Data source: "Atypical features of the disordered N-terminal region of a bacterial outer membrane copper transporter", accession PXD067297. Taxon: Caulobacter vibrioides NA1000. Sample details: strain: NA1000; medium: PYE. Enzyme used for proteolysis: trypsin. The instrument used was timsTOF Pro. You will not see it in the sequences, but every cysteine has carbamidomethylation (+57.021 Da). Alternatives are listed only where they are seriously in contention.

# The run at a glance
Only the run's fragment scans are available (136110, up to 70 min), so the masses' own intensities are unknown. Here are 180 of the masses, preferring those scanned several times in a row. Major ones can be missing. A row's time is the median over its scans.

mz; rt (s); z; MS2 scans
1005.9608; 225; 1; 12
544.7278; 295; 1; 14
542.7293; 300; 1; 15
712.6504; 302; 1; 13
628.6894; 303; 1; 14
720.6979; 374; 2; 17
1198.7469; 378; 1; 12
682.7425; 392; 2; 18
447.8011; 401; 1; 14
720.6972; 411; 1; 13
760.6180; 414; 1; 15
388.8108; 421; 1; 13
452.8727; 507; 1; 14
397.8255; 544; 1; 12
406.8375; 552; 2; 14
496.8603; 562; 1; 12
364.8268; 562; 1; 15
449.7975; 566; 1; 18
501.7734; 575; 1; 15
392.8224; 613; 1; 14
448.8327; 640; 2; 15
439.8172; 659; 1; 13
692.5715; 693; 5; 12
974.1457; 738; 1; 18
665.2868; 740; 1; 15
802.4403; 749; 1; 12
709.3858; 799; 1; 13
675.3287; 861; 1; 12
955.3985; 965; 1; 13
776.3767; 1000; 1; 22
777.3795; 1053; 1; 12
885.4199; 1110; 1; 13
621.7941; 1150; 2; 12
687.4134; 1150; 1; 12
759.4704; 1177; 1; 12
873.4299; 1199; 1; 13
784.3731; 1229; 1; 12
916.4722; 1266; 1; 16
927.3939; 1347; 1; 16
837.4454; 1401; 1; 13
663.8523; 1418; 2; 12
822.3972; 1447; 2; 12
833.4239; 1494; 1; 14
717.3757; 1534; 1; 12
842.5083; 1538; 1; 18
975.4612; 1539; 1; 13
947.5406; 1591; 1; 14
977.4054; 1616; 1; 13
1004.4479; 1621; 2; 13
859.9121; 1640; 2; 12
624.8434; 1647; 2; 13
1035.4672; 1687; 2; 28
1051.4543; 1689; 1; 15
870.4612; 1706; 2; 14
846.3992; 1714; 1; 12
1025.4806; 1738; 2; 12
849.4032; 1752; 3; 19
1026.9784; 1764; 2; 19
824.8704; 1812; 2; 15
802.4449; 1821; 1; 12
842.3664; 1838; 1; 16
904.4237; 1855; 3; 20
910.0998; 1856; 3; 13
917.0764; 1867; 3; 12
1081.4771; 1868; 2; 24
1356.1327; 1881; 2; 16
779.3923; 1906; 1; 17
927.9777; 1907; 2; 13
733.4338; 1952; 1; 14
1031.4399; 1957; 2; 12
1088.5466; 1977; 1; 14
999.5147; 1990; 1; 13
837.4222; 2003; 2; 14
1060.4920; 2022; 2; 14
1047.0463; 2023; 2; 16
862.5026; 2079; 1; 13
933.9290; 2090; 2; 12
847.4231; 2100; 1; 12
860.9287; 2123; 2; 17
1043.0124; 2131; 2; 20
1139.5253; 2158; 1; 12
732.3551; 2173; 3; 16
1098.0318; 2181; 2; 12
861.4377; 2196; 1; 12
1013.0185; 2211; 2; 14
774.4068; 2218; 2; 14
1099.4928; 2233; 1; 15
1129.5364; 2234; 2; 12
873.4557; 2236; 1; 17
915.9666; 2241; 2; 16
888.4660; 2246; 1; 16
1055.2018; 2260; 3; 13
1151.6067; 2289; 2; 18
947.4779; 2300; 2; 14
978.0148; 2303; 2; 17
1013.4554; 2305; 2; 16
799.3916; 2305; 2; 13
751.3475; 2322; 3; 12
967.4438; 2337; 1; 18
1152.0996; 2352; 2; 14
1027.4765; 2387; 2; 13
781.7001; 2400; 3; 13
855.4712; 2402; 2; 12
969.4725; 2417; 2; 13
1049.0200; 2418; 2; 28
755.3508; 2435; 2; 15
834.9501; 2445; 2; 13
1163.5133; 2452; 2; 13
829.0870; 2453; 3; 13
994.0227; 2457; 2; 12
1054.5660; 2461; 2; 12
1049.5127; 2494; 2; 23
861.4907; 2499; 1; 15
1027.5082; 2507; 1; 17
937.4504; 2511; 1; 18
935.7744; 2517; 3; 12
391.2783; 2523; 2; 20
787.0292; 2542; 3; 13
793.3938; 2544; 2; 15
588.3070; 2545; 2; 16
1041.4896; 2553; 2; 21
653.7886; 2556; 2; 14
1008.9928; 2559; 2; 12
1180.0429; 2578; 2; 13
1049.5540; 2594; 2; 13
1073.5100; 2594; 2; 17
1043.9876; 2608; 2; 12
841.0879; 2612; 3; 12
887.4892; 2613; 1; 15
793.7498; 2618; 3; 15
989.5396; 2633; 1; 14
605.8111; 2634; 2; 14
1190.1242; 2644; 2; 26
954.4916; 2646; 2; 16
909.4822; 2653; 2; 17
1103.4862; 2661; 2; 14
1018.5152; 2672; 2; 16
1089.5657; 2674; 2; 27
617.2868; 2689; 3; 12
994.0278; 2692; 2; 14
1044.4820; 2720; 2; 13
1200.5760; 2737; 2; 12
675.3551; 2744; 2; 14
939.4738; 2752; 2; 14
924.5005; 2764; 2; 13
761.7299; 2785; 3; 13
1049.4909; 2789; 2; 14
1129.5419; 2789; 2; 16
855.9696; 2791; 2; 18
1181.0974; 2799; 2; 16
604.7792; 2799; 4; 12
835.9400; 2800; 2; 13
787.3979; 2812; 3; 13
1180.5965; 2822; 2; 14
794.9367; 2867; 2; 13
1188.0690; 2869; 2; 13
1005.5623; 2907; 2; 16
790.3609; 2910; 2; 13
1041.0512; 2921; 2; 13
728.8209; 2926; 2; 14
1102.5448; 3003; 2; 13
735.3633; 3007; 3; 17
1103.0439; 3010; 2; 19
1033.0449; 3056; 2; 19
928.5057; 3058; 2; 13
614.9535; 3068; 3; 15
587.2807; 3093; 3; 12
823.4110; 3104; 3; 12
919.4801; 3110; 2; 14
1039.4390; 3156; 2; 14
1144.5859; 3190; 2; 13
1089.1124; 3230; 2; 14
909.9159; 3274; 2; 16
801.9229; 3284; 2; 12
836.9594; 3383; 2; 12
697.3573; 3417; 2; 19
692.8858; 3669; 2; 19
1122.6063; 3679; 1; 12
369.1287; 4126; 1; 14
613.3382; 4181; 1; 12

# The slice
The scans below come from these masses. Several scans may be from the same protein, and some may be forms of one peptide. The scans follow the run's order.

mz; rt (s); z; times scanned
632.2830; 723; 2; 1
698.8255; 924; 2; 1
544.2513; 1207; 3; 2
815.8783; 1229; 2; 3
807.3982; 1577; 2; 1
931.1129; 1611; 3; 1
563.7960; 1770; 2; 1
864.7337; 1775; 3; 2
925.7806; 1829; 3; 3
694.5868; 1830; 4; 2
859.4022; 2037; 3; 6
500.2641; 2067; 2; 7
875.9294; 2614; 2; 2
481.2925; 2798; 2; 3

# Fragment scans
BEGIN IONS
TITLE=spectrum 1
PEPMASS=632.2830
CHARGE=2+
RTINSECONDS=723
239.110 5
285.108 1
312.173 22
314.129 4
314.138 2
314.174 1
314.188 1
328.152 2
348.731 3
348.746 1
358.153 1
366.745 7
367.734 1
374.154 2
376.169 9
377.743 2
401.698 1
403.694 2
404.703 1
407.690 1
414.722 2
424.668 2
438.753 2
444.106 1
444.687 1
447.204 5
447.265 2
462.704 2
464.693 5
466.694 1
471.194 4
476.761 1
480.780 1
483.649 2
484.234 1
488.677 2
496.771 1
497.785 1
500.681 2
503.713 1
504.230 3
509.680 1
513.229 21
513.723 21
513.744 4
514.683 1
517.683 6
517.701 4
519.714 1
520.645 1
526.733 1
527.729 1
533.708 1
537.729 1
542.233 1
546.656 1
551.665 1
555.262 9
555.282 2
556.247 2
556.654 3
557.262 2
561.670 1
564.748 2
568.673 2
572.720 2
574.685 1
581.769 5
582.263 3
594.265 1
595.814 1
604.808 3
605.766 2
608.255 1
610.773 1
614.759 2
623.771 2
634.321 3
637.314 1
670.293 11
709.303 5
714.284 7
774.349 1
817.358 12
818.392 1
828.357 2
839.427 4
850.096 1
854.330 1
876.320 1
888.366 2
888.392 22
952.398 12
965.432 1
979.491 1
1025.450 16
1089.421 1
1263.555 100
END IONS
Matches:
1. THHAFDAGDHR, probability 0.99
Protein: FMN reductase (CCNA_02358, A0A0H3CAG3)
Peak assignments:
| m/z | ion |
|---|---|
| 239.110 | b2+ |
| 312.173 | y2+ |
| 376.169 | b3+ |
| 447.204 | b4+ |
| 471.194 | int(HAFD) |
| 484.234 | y4+ |
| 504.230 | y9-H2O++ |
| 513.229 | y9++ |
| 555.262 | y5+ |
| 581.769 | y10++ |
| 623.771 | precursor-NH3++ |
| 670.293 | y6+ |
| 709.303 | b6+ |
| 817.358 | y7+ |
| 888.392 | y8+ |
| 952.398 | b9+ |
| 1025.450 | y9+ |
| 1263.555 | precursor+ |

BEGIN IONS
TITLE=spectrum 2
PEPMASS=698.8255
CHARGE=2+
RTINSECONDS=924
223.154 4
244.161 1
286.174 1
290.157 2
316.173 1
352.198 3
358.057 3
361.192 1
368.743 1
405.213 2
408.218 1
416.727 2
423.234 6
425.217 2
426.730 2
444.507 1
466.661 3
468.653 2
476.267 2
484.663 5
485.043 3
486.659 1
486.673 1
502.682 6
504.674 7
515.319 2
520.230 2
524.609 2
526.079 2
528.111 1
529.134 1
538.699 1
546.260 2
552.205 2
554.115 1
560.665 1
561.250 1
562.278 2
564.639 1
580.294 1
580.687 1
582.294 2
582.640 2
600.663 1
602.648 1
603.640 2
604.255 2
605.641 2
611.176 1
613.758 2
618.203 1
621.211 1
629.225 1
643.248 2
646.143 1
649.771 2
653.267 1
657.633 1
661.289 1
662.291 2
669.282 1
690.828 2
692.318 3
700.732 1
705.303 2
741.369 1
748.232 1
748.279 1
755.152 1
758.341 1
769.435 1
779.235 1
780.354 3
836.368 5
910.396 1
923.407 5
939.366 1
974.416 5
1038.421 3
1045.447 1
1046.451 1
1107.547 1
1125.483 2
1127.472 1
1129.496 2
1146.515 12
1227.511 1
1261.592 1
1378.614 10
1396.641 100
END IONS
Matches:
1. HITAPSEDGEGGAR, probability 0.65
2. anything else, probability 0.35
Protein: 3-oxoacyl-[acyl-carrier-protein] synthase 2 (CCNA_01750, A0A0H3CA77), if the peptide is right
Peak assignments:
| m/z | ion |
|---|---|
| 223.154 | a2+ |
| 352.198 | b3+ |
| 423.234 | b4+ |
| 546.260 | y6+ |
| 661.289 | y7+ |
| 974.416 | y10+ |
| 1045.447 | y11+ |
| 1046.451 | y11+ isotope |
| 1146.515 | y12+ |
| 1396.641 | precursor+ |

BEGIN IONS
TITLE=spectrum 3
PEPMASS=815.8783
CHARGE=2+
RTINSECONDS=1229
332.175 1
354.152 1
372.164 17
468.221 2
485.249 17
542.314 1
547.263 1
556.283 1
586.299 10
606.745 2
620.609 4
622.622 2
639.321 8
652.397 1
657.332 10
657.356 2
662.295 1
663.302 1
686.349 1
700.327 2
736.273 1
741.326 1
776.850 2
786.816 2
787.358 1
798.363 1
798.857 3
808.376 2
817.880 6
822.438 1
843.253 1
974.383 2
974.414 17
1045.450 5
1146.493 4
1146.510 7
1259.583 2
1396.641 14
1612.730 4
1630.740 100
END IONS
Matches:
1. AYHITAPSEDGEGGAR, probability 0.90
Protein: 3-oxoacyl-[acyl-carrier-protein] synthase 2 (CCNA_01750, A0A0H3CA77)
Peak assignments:
| m/z | ion |
|---|---|
| 354.152 | b3-H2O+ |
| 372.164 | b3+ |
| 485.249 | b4+ |
| 586.299 | b5+ |
| 639.321 | b6-H2O+ |
| 657.332 | b6+ |
| 974.414 | y10+ |
| 1045.450 | y11+ |
| 1259.583 | y13+ |
| 1396.641 | y14+ |
| 1630.740 | precursor+ |

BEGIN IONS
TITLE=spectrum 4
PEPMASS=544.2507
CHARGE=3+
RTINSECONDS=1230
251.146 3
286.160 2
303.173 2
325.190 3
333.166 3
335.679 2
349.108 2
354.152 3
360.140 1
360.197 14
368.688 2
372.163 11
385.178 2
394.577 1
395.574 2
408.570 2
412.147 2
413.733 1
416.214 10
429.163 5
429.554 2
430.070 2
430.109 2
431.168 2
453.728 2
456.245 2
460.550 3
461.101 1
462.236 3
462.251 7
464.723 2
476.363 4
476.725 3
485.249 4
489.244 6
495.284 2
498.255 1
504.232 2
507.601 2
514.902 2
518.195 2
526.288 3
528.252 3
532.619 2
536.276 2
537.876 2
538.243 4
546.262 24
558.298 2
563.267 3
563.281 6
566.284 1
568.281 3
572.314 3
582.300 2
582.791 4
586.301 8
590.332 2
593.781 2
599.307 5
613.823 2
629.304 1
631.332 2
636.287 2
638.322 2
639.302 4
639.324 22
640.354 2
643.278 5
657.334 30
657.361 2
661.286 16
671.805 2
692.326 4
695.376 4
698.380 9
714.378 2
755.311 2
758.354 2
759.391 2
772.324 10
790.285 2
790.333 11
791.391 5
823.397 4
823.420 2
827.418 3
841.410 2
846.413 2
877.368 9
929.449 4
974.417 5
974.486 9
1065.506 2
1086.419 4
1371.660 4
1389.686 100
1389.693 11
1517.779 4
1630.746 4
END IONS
The same neutral mass as scan 3, in a different charge state and at about the same time. Recurring here: that scan's b3+, b4+, b5+, b6+ and y10+.
Matches:
1. AYHITAPSEDGEGGAR, probability 0.99
Protein: 3-oxoacyl-[acyl-carrier-protein] synthase 2 (CCNA_01750, A0A0H3CA77)
Peak assignments:
| m/z | ion |
|---|---|
| 303.173 | y3+ |
| 354.152 | b3-H2O+ |
| 360.197 | y4+ |
| 368.688 | b7-H2O++ |
| 372.163 | b3+ |
| 429.163 | int(PSED) |
| 476.725 | b9-H2O++ |
| 485.249 | b4+ |
| 489.244 | y5+ |
| 528.252 | y6-H2O+ |
| 538.243 | precursor-H2O+++ |
| 546.262 | y6+ |
| 558.298 | a5+ |
| 568.281 | b5-H2O+ |
| 586.301 | b5+ |
| 636.287 | b12++ |
| 639.324 | b6-H2O+ |
| 643.278 | y7-H2O+ |
| 657.334 | b6+ |
| 661.286 | y7+ |
| 772.324 | y8-H2O+ |
| 790.333 | y8+ |
| 823.420 | b8-H2O+ |
| 841.410 | b8+ |
| 877.368 | y9+ |
| 974.417 | y10+ |
| 1630.746 | precursor+ |

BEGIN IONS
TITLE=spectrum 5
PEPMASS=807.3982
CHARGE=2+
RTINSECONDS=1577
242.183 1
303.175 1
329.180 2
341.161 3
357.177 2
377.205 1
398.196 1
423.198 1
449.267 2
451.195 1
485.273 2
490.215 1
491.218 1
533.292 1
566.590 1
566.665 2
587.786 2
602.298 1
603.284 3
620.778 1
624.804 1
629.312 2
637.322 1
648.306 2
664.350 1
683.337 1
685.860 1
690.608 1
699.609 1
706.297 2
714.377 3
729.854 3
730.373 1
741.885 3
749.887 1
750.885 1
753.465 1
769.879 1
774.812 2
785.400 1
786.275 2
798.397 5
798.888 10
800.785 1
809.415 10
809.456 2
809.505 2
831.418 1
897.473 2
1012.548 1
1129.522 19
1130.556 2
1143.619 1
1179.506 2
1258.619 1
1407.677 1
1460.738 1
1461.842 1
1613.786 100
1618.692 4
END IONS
Matches:
1. DAGLKPSDINYVNAH, probability 0.99
Protein: 3-oxoacyl-[acyl-carrier-protein] synthase 2 (CCNA_01750, A0A0H3CA77)
Peak assignments:
| m/z | ion |
|---|---|
| 329.180 | a4+ |
| 341.161 | y3+ |
| 357.177 | b4+ |
| 423.198 | y4-NH3+ |
| 485.273 | b5+ |
| 587.786 | b11++ |
| 603.284 | y5+ |
| 629.312 | y11++ |
| 637.322 | b12++ |
| 685.860 | y12++ |
| 714.377 | y13++ |
| 729.854 | b14++ |
| 749.887 | y14++ |
| 798.397 | precursor-H2O++ |
| 798.888 | precursor-NH3++ |
| 897.473 | b9+ |
| 1129.522 | y10+ |
| 1613.786 | precursor+ |

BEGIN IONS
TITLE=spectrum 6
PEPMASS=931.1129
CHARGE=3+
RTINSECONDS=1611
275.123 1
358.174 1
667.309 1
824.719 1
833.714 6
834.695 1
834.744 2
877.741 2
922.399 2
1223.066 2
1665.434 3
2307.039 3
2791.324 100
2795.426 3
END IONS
Matches:
1. DAGLKPSDINYVNAHGTSTM[Oxidation]ADGIEAK, probability 0.60
2. anything else, probability 0.40
Protein: 3-oxoacyl-[acyl-carrier-protein] synthase 2 (CCNA_01750, A0A0H3CA77), if the peptide is right
Peak assignments:
| m/z | ion |
|---|---|
| 667.309 | y13++ |
| 1223.066 | b24++ |
| 2307.039 | y22+ |
| 2791.324 | precursor+ |

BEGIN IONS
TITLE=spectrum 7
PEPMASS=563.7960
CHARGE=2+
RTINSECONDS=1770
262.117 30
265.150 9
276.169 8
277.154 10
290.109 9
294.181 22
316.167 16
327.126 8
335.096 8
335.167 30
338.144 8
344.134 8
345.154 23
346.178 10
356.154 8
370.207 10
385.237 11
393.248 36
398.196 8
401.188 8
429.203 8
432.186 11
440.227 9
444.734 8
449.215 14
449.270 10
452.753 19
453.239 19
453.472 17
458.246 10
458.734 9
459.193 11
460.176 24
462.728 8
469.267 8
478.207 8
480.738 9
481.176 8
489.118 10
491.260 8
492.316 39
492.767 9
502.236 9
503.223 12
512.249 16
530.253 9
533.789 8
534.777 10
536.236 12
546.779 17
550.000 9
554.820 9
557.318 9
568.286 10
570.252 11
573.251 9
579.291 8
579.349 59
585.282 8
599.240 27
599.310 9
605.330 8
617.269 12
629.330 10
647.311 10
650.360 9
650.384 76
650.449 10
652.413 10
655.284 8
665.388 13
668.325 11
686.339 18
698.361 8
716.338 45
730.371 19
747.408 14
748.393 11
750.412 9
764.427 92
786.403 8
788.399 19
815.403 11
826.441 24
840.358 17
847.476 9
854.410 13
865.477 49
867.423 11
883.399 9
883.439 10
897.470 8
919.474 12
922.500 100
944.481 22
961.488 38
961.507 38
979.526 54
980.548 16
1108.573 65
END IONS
Matches:
1. FGGTNASVVFK, probability 0.99
Protein: 3-oxoacyl-[acyl-carrier-protein] synthase 2 (CCNA_01750, A0A0H3CA77)
Peak assignments:
| m/z | ion |
|---|---|
| 262.117 | b3+ |
| 276.169 | y2-H2O+ |
| 277.154 | y2-NH3+ |
| 294.181 | y2+ |
| 345.154 | b4-H2O+ |
| 393.248 | y3+ |
| 452.753 | y9-H2O++ |
| 453.239 | y9-NH3++ |
| 459.193 | b5-H2O+ |
| 460.176 | b5-NH3+ |
| 492.316 | y4+ |
| 579.349 | y5+ |
| 617.269 | b7-H2O+ |
| 650.384 | y6+ |
| 716.338 | b8-H2O+ |
| 747.408 | y7-NH3+ |
| 764.427 | y7+ |
| 815.403 | b9-H2O+ |
| 847.476 | y8-H2O+ |
| 865.477 | y8+ |
| 922.500 | y9+ |
| 961.507 | y10-H2O+ |
| 979.526 | y10+ |

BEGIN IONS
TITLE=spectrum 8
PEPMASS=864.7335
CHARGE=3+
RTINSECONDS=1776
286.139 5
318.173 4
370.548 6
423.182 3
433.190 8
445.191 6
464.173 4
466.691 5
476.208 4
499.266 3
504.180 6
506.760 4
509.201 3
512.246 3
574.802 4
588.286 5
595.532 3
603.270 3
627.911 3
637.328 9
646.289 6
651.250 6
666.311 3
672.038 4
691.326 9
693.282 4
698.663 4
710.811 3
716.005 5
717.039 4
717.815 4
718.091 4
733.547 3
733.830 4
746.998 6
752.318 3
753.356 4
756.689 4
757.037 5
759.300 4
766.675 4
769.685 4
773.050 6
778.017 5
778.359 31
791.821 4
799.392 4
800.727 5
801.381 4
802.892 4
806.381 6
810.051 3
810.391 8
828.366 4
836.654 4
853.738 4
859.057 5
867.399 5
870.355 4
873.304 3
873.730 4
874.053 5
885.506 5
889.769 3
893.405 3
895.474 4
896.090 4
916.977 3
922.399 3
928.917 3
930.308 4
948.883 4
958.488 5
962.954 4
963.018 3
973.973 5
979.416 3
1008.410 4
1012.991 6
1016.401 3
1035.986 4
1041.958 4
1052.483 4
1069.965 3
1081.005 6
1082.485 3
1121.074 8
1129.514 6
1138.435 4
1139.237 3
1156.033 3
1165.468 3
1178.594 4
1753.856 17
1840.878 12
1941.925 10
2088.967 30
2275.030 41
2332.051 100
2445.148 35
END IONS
Matches: unidentified

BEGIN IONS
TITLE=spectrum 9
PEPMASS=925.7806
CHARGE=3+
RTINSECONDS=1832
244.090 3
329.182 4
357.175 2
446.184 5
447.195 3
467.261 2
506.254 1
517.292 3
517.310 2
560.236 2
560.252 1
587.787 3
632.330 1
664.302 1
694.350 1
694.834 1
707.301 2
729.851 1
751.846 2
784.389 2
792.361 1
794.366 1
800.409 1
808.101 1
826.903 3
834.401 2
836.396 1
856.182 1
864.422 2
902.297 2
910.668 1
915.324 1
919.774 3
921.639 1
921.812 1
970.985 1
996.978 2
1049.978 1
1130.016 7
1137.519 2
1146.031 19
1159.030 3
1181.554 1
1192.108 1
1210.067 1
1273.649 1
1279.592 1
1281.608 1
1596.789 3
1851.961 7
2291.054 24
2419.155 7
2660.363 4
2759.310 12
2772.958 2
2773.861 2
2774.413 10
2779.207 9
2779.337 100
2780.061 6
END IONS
Relative to scan 5, the neutral mass is about 1161.54 Da heavier. Recurring here: scan 5's b4+, b11++ and b14++. Shifted by that mass, divided by the ion's charge: scan 5's y10+ to 2291.054 (y22+ here), y11++ to 1210.067 (y23++ here).
Matches:
1. DAGLKPSDINYVNAHGTSTMADGIEAK, probability 0.99
Protein: 3-oxoacyl-[acyl-carrier-protein] synthase 2 (CCNA_01750, A0A0H3CA77)
Peak assignments:
| m/z | ion |
|---|---|
| 244.090 | b3+ |
| 329.182 | y3-H2O+ |
| 357.175 | b4+ |
| 467.261 | b5-H2O+ |
| 506.254 | b10++ |
| 517.292 | y5+ |
| 587.787 | b11++ |
| 632.330 | y6+ |
| 694.350 | b13++ |
| 694.834 | y14++ |
| 729.851 | b14++ |
| 751.846 | y15++ |
| 784.389 | b8+ |
| 826.903 | b16++ |
| 834.401 | y8+ |
| 919.774 | precursor-H2O+++ |
| 1130.016 | b22++ |
| 1137.519 | y22-NH3++ |
| 1146.031 | y22++ |
| 1210.067 | y23++ |
| 1273.649 | b12+ |
| 1279.592 | b25++ |
| 2291.054 | y22+ |
| 2419.155 | y23+ |

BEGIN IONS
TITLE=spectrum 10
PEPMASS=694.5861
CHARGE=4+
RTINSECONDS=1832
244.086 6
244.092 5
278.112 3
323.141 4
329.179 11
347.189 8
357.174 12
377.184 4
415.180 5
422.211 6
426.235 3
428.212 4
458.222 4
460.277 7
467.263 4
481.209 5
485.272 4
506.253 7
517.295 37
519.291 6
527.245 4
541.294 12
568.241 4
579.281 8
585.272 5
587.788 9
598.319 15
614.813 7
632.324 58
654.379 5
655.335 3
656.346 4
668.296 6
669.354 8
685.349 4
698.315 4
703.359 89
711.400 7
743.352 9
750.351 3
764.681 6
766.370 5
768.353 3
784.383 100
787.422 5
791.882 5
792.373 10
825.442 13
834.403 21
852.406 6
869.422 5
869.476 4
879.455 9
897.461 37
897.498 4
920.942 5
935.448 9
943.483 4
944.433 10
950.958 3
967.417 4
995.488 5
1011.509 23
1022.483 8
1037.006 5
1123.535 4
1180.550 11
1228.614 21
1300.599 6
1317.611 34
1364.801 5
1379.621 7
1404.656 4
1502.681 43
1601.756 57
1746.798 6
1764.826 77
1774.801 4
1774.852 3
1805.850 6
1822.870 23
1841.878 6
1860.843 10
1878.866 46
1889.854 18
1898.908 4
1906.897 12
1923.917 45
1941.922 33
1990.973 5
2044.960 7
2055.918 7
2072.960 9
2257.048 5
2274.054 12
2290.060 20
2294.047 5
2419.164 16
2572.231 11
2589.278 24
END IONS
The same neutral mass as scan 9, in a different charge state and at about the same time. The peaks in common include scan 9's b4+, b8+, b10++, b11++, y5+, y6+, y8+ and y23+.
Matches:
1. DAGLKPSDINYVNAHGTSTMADGIEAK, probability 0.99
Protein: 3-oxoacyl-[acyl-carrier-protein] synthase 2 (CCNA_01750, A0A0H3CA77)
Peak assignments:
| m/z | ion |
|---|---|
| 244.092 | b3+ |
| 278.112 | int(NY) |
| 329.179 | y3-H2O+ |
| 347.189 | y3+ |
| 357.174 | b4+ |
| 377.184 | int(NYV) |
| 415.180 | int(DGIE) |
| 422.211 | int(VNAH) |
| 428.212 | int(KPSD) |
| 460.277 | y4+ |
| 467.263 | b5-H2O+ |
| 485.272 | b5+ |
| 506.253 | b10++ |
| 517.295 | y5+ |
| 527.245 | int(PSDIN) |
| 579.281 | b11-NH3++ |
| 587.788 | b11++ |
| 632.324 | y6+ |
| 669.354 | b7+ |
| 685.349 | y7-H2O+ |
| 703.359 | y7+ |
| 766.370 | b8-H2O+ |
| 784.383 | b8+ |
| 792.373 | y16-H2O++ |
| 834.403 | y8+ |
| 869.476 | a9+ |
| 879.455 | b9-H2O+ |
| 897.461 | b9+ |
| 920.942 | b18++ |
| 935.448 | y9+ |
| 1011.509 | b10+ |
| 1022.483 | y10+ |
| 1123.535 | y11+ |
| 1180.550 | y12+ |
| 1300.599 | y13-NH3+ |
| 1317.611 | y13+ |
| 1502.681 | y15+ |
| 1601.756 | y16+ |
| 1746.798 | y17-H2O+ |
| 1764.826 | y17+ |
| 1822.870 | b18-H2O+ |
| 1860.843 | y18-H2O+ |
| 1878.866 | y18+ |
| 1923.917 | b19-H2O+ |
| 1941.922 | b19+ |
| 2044.960 | a20+ |
| 2055.918 | b20-NH3+ |
| 2072.960 | b20+ |
| 2274.054 | y22-NH3+ |
| 2419.164 | y23+ |
| 2572.231 | y25-NH3+ |
| 2589.278 | y25+ |

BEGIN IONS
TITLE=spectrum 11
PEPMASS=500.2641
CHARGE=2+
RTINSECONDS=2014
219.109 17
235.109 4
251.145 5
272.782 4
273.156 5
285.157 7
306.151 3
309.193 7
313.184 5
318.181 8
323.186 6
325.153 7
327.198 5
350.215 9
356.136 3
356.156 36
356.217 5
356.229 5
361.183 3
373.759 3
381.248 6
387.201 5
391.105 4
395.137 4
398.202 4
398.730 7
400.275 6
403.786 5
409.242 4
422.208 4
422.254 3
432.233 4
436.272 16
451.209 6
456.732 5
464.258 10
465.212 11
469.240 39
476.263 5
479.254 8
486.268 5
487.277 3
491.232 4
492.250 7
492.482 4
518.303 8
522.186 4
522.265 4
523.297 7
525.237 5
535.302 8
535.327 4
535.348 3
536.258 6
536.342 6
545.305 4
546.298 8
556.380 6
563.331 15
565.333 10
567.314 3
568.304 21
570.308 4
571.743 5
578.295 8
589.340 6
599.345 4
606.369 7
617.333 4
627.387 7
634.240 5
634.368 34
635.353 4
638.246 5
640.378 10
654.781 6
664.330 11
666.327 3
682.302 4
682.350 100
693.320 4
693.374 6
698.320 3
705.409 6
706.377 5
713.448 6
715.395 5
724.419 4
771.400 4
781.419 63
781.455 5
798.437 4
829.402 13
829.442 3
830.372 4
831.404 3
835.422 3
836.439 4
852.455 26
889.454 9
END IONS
Matches:
1. FAVNVLHAE, probability 0.99
Protein: FMN reductase (CCNA_02358, A0A0H3CAG3)
Peak assignments:
| m/z | ion |
|---|---|
| 285.157 | int(AVN) |
| 313.184 | int(VNV) |
| 318.181 | b3+ |
| 350.215 | int(VLH) |
| 356.156 | y3+ |
| 464.258 | int(NVLH) |
| 469.240 | y4+ |
| 568.304 | y5+ |
| 682.350 | y6+ |
| 781.419 | y7+ |
| 835.422 | y8-NH3+ |
| 852.455 | y8+ |

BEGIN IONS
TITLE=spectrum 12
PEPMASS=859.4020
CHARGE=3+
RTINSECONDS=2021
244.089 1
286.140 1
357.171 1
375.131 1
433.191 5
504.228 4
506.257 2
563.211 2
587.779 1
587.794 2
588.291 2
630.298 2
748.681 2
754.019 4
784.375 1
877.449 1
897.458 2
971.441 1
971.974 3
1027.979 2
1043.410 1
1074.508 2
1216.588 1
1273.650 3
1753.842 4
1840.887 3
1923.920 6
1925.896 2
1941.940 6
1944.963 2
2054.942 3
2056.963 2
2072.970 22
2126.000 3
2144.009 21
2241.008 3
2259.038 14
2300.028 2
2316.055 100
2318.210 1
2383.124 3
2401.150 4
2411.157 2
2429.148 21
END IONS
Against scan 10, the neutral mass is about 199.13 Da lighter. Recurring here: that scan's b3+, b4+, b8+, b9+, b10++, b11++, b19+ and b20+. Moved by the same mass: that scan's y6+ to 433.191 (y4+ here), y7+ to 504.228 (y5+ here).
Matches:
1. DAGLKPSDINYVNAHGTSTMADGIE, probability 0.99
Protein: 3-oxoacyl-[acyl-carrier-protein] synthase 2 (CCNA_01750, A0A0H3CA77)
Peak assignments:
| m/z | ion |
|---|---|
| 244.089 | b3+ |
| 286.140 | int(DGI) |
| 357.171 | b4+ |
| 375.131 | int(MADG) |
| 433.191 | y4+ |
| 504.228 | y5+ |
| 506.257 | b10++ |
| 587.794 | b11++ |
| 588.291 | b11++ isotope |
| 784.375 | b8+ |
| 897.458 | b9+ |
| 1027.979 | b20-H2O++ |
| 1273.650 | b12+ |
| 1753.842 | b17+ |
| 1840.887 | b18+ |
| 1923.920 | b19-H2O+ |
| 1941.940 | b19+ |
| 2054.942 | b20-H2O+ |
| 2072.970 | b20+ |
| 2126.000 | b21-H2O+ |
| 2144.009 | b21+ |
| 2241.008 | b22-H2O+ |
| 2259.038 | b22+ |
| 2316.055 | b23+ |
| 2401.150 | a24+ |
| 2411.157 | b24-H2O+ |
| 2429.148 | b24+ |

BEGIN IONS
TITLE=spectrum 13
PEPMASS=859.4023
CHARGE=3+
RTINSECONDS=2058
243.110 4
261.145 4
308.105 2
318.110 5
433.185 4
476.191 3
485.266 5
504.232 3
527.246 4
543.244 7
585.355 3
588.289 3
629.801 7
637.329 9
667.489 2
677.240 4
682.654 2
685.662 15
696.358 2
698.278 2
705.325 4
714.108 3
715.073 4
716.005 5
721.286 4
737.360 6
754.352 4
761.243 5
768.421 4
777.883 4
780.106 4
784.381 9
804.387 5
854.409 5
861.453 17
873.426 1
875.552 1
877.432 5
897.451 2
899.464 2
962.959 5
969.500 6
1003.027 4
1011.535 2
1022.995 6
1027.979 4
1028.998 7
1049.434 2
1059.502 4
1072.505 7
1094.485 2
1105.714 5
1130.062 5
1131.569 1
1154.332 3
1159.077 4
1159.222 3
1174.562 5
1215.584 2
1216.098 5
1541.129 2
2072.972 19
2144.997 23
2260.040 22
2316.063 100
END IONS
Same precursor as scan 12. The peaks in common include that scan's b8+, b9+, b20+, b23+, y4+ and y5+.
Matches:
1. DAGLKPSDINYVNAHGTSTMADGIE, probability 0.90
Protein: 3-oxoacyl-[acyl-carrier-protein] synthase 2 (CCNA_01750, A0A0H3CA77)
Peak assignments:
| m/z | ion |
|---|---|
| 261.145 | y2+ |
| 318.110 | int(MAD) |
| 433.185 | y4+ |
| 485.266 | b5+ |
| 504.232 | y5+ |
| 527.246 | int(PSDIN) |
| 637.329 | b12++ |
| 784.381 | b8+ |
| 877.432 | b17++ |
| 897.451 | b9+ |
| 962.959 | b19-NH3++ |
| 1027.979 | b20-H2O++ |
| 1072.505 | b21++ |
| 1174.562 | b11+ |
| 2072.972 | b20+ |
| 2316.063 | b23+ |

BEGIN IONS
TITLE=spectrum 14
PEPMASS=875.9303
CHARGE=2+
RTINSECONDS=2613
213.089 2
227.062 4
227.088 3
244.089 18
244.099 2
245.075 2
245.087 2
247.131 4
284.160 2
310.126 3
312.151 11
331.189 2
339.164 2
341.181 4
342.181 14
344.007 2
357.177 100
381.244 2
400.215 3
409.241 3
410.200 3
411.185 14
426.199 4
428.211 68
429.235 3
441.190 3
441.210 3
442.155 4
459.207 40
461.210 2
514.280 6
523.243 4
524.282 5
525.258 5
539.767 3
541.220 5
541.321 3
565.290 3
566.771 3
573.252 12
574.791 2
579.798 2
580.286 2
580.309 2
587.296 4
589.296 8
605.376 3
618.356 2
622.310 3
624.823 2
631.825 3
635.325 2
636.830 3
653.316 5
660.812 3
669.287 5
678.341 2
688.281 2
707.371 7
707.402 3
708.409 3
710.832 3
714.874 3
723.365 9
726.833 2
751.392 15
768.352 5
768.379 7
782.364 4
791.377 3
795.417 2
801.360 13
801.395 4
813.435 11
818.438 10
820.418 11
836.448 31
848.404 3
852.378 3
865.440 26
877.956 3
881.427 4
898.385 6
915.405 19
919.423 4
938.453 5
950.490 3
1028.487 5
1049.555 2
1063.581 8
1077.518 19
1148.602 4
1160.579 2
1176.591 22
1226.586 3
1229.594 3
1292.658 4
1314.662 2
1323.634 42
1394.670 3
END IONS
Matches:
1. DQIAPPTINLDNPDVE, probability 0.99
Protein: 3-oxoacyl-[acyl-carrier-protein] synthase 2 (CCNA_01750, A0A0H3CA77)
Peak assignments:
| m/z | ion |
|---|---|
| 213.089 | int(PD) |
| 244.089 | b2+ |
| 247.131 | y2+ |
| 339.164 | b3-H2O+ |
| 357.177 | b3+ |
| 400.215 | a4+ |
| 409.241 | int(PPTI) |
| 410.200 | b4-H2O+ |
| 411.185 | b4-NH3+ |
| 426.199 | int(NPDV) |
| 428.211 | b4+ |
| 441.190 | y4-H2O+ |
| 442.155 | int(DNPD) |
| 459.207 | y4+ |
| 525.258 | b5+ |
| 573.252 | y5+ |
| 622.310 | b6+ |
| 688.281 | y6+ |
| 723.365 | b7+ |
| 801.360 | y7+ |
| 818.438 | b8-H2O+ |
| 836.448 | b8+ |
| 898.385 | y8-NH3+ |
| 915.405 | y8+ |
| 950.490 | b9+ |
| 1028.487 | y9+ |
| 1063.581 | b10+ |
| 1160.579 | b11-H2O+ |
| 1226.586 | y11+ |
| 1292.658 | b12+ |
| 1323.634 | y12+ |
| 1394.670 | y13+ |

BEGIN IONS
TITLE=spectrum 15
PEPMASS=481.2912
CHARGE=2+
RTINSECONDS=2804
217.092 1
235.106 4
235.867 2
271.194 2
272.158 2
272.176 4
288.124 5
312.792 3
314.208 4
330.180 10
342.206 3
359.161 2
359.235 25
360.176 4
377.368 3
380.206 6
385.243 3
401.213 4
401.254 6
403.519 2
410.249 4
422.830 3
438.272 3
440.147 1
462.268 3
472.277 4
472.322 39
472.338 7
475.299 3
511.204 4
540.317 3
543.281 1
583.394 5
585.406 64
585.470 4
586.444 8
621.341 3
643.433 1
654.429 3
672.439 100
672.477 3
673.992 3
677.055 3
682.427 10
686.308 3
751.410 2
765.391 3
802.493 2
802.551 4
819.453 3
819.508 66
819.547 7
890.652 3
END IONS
Matches:
1. AAFSILAIR, probability 0.99
Protein: 3-oxoacyl-[acyl-carrier-protein] synthase 2 (CCNA_01750, A0A0H3CA77)
Peak assignments:
| m/z | ion |
|---|---|
| 235.106 | int(FS) |
| 314.208 | int(SIL) |
| 359.235 | y3+ |
| 385.243 | int(SILA) |
| 401.254 | y7-H2O++ |
| 472.322 | y4+ |
| 585.406 | y5+ |
| 654.429 | y6-H2O+ |
| 672.439 | y6+ |
| 819.508 | y7+ |

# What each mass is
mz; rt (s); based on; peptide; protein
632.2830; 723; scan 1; THHAFDAGDHR; FMN reductase (A0A0H3CAG3)
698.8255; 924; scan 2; HITAPSEDGEGGAR (uncertain); 3-oxoacyl-[acyl-carrier-protein] synthase 2 (A0A0H3CA77), if the peptide is right
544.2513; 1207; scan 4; AYHITAPSEDGEGGAR; 3-oxoacyl-[acyl-carrier-protein] synthase 2 (A0A0H3CA77)
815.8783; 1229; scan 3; AYHITAPSEDGEGGAR; 3-oxoacyl-[acyl-carrier-protein] synthase 2 (A0A0H3CA77)
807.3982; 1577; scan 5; DAGLKPSDINYVNAH; 3-oxoacyl-[acyl-carrier-protein] synthase 2 (A0A0H3CA77)
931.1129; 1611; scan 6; DAGLKPSDINYVNAHGTSTM[Oxidation]ADGIEAK (uncertain); 3-oxoacyl-[acyl-carrier-protein] synthase 2 (A0A0H3CA77), if the peptide is right
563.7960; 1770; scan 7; FGGTNASVVFK; 3-oxoacyl-[acyl-carrier-protein] synthase 2 (A0A0H3CA77)
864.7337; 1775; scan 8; unlabelled; -
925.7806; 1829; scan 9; DAGLKPSDINYVNAHGTSTMADGIEAK; 3-oxoacyl-[acyl-carrier-protein] synthase 2 (A0A0H3CA77)
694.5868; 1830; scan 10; DAGLKPSDINYVNAHGTSTMADGIEAK; 3-oxoacyl-[acyl-carrier-protein] synthase 2 (A0A0H3CA77)
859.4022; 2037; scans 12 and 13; DAGLKPSDINYVNAHGTSTMADGIE; 3-oxoacyl-[acyl-carrier-protein] synthase 2 (A0A0H3CA77)
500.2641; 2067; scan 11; FAVNVLHAE; FMN reductase (A0A0H3CAG3)
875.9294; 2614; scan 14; DQIAPPTINLDNPDVE; 3-oxoacyl-[acyl-carrier-protein] synthase 2 (A0A0H3CA77)
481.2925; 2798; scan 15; AAFSILAIR; 3-oxoacyl-[acyl-carrier-protein] synthase 2 (A0A0H3CA77)

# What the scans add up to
- Scans 1 and 11: 2 peptides of FMN reductase (CCNA_02358, A0A0H3CAG3). These scans cover residues 81-89 and 131-141 of its 174 residues.
- Scans 3, 4, 5, 7, 9, 10, 12, 13, 14 and 15: 7 peptides of 3-oxoacyl-[acyl-carrier-protein] synthase 2 (CCNA_01750, A0A0H3CA77). These scans cover residues 281-296, 304-330, 364-388 and 413-423 of its 426 residues. Scans 2 and 6 may belong here too.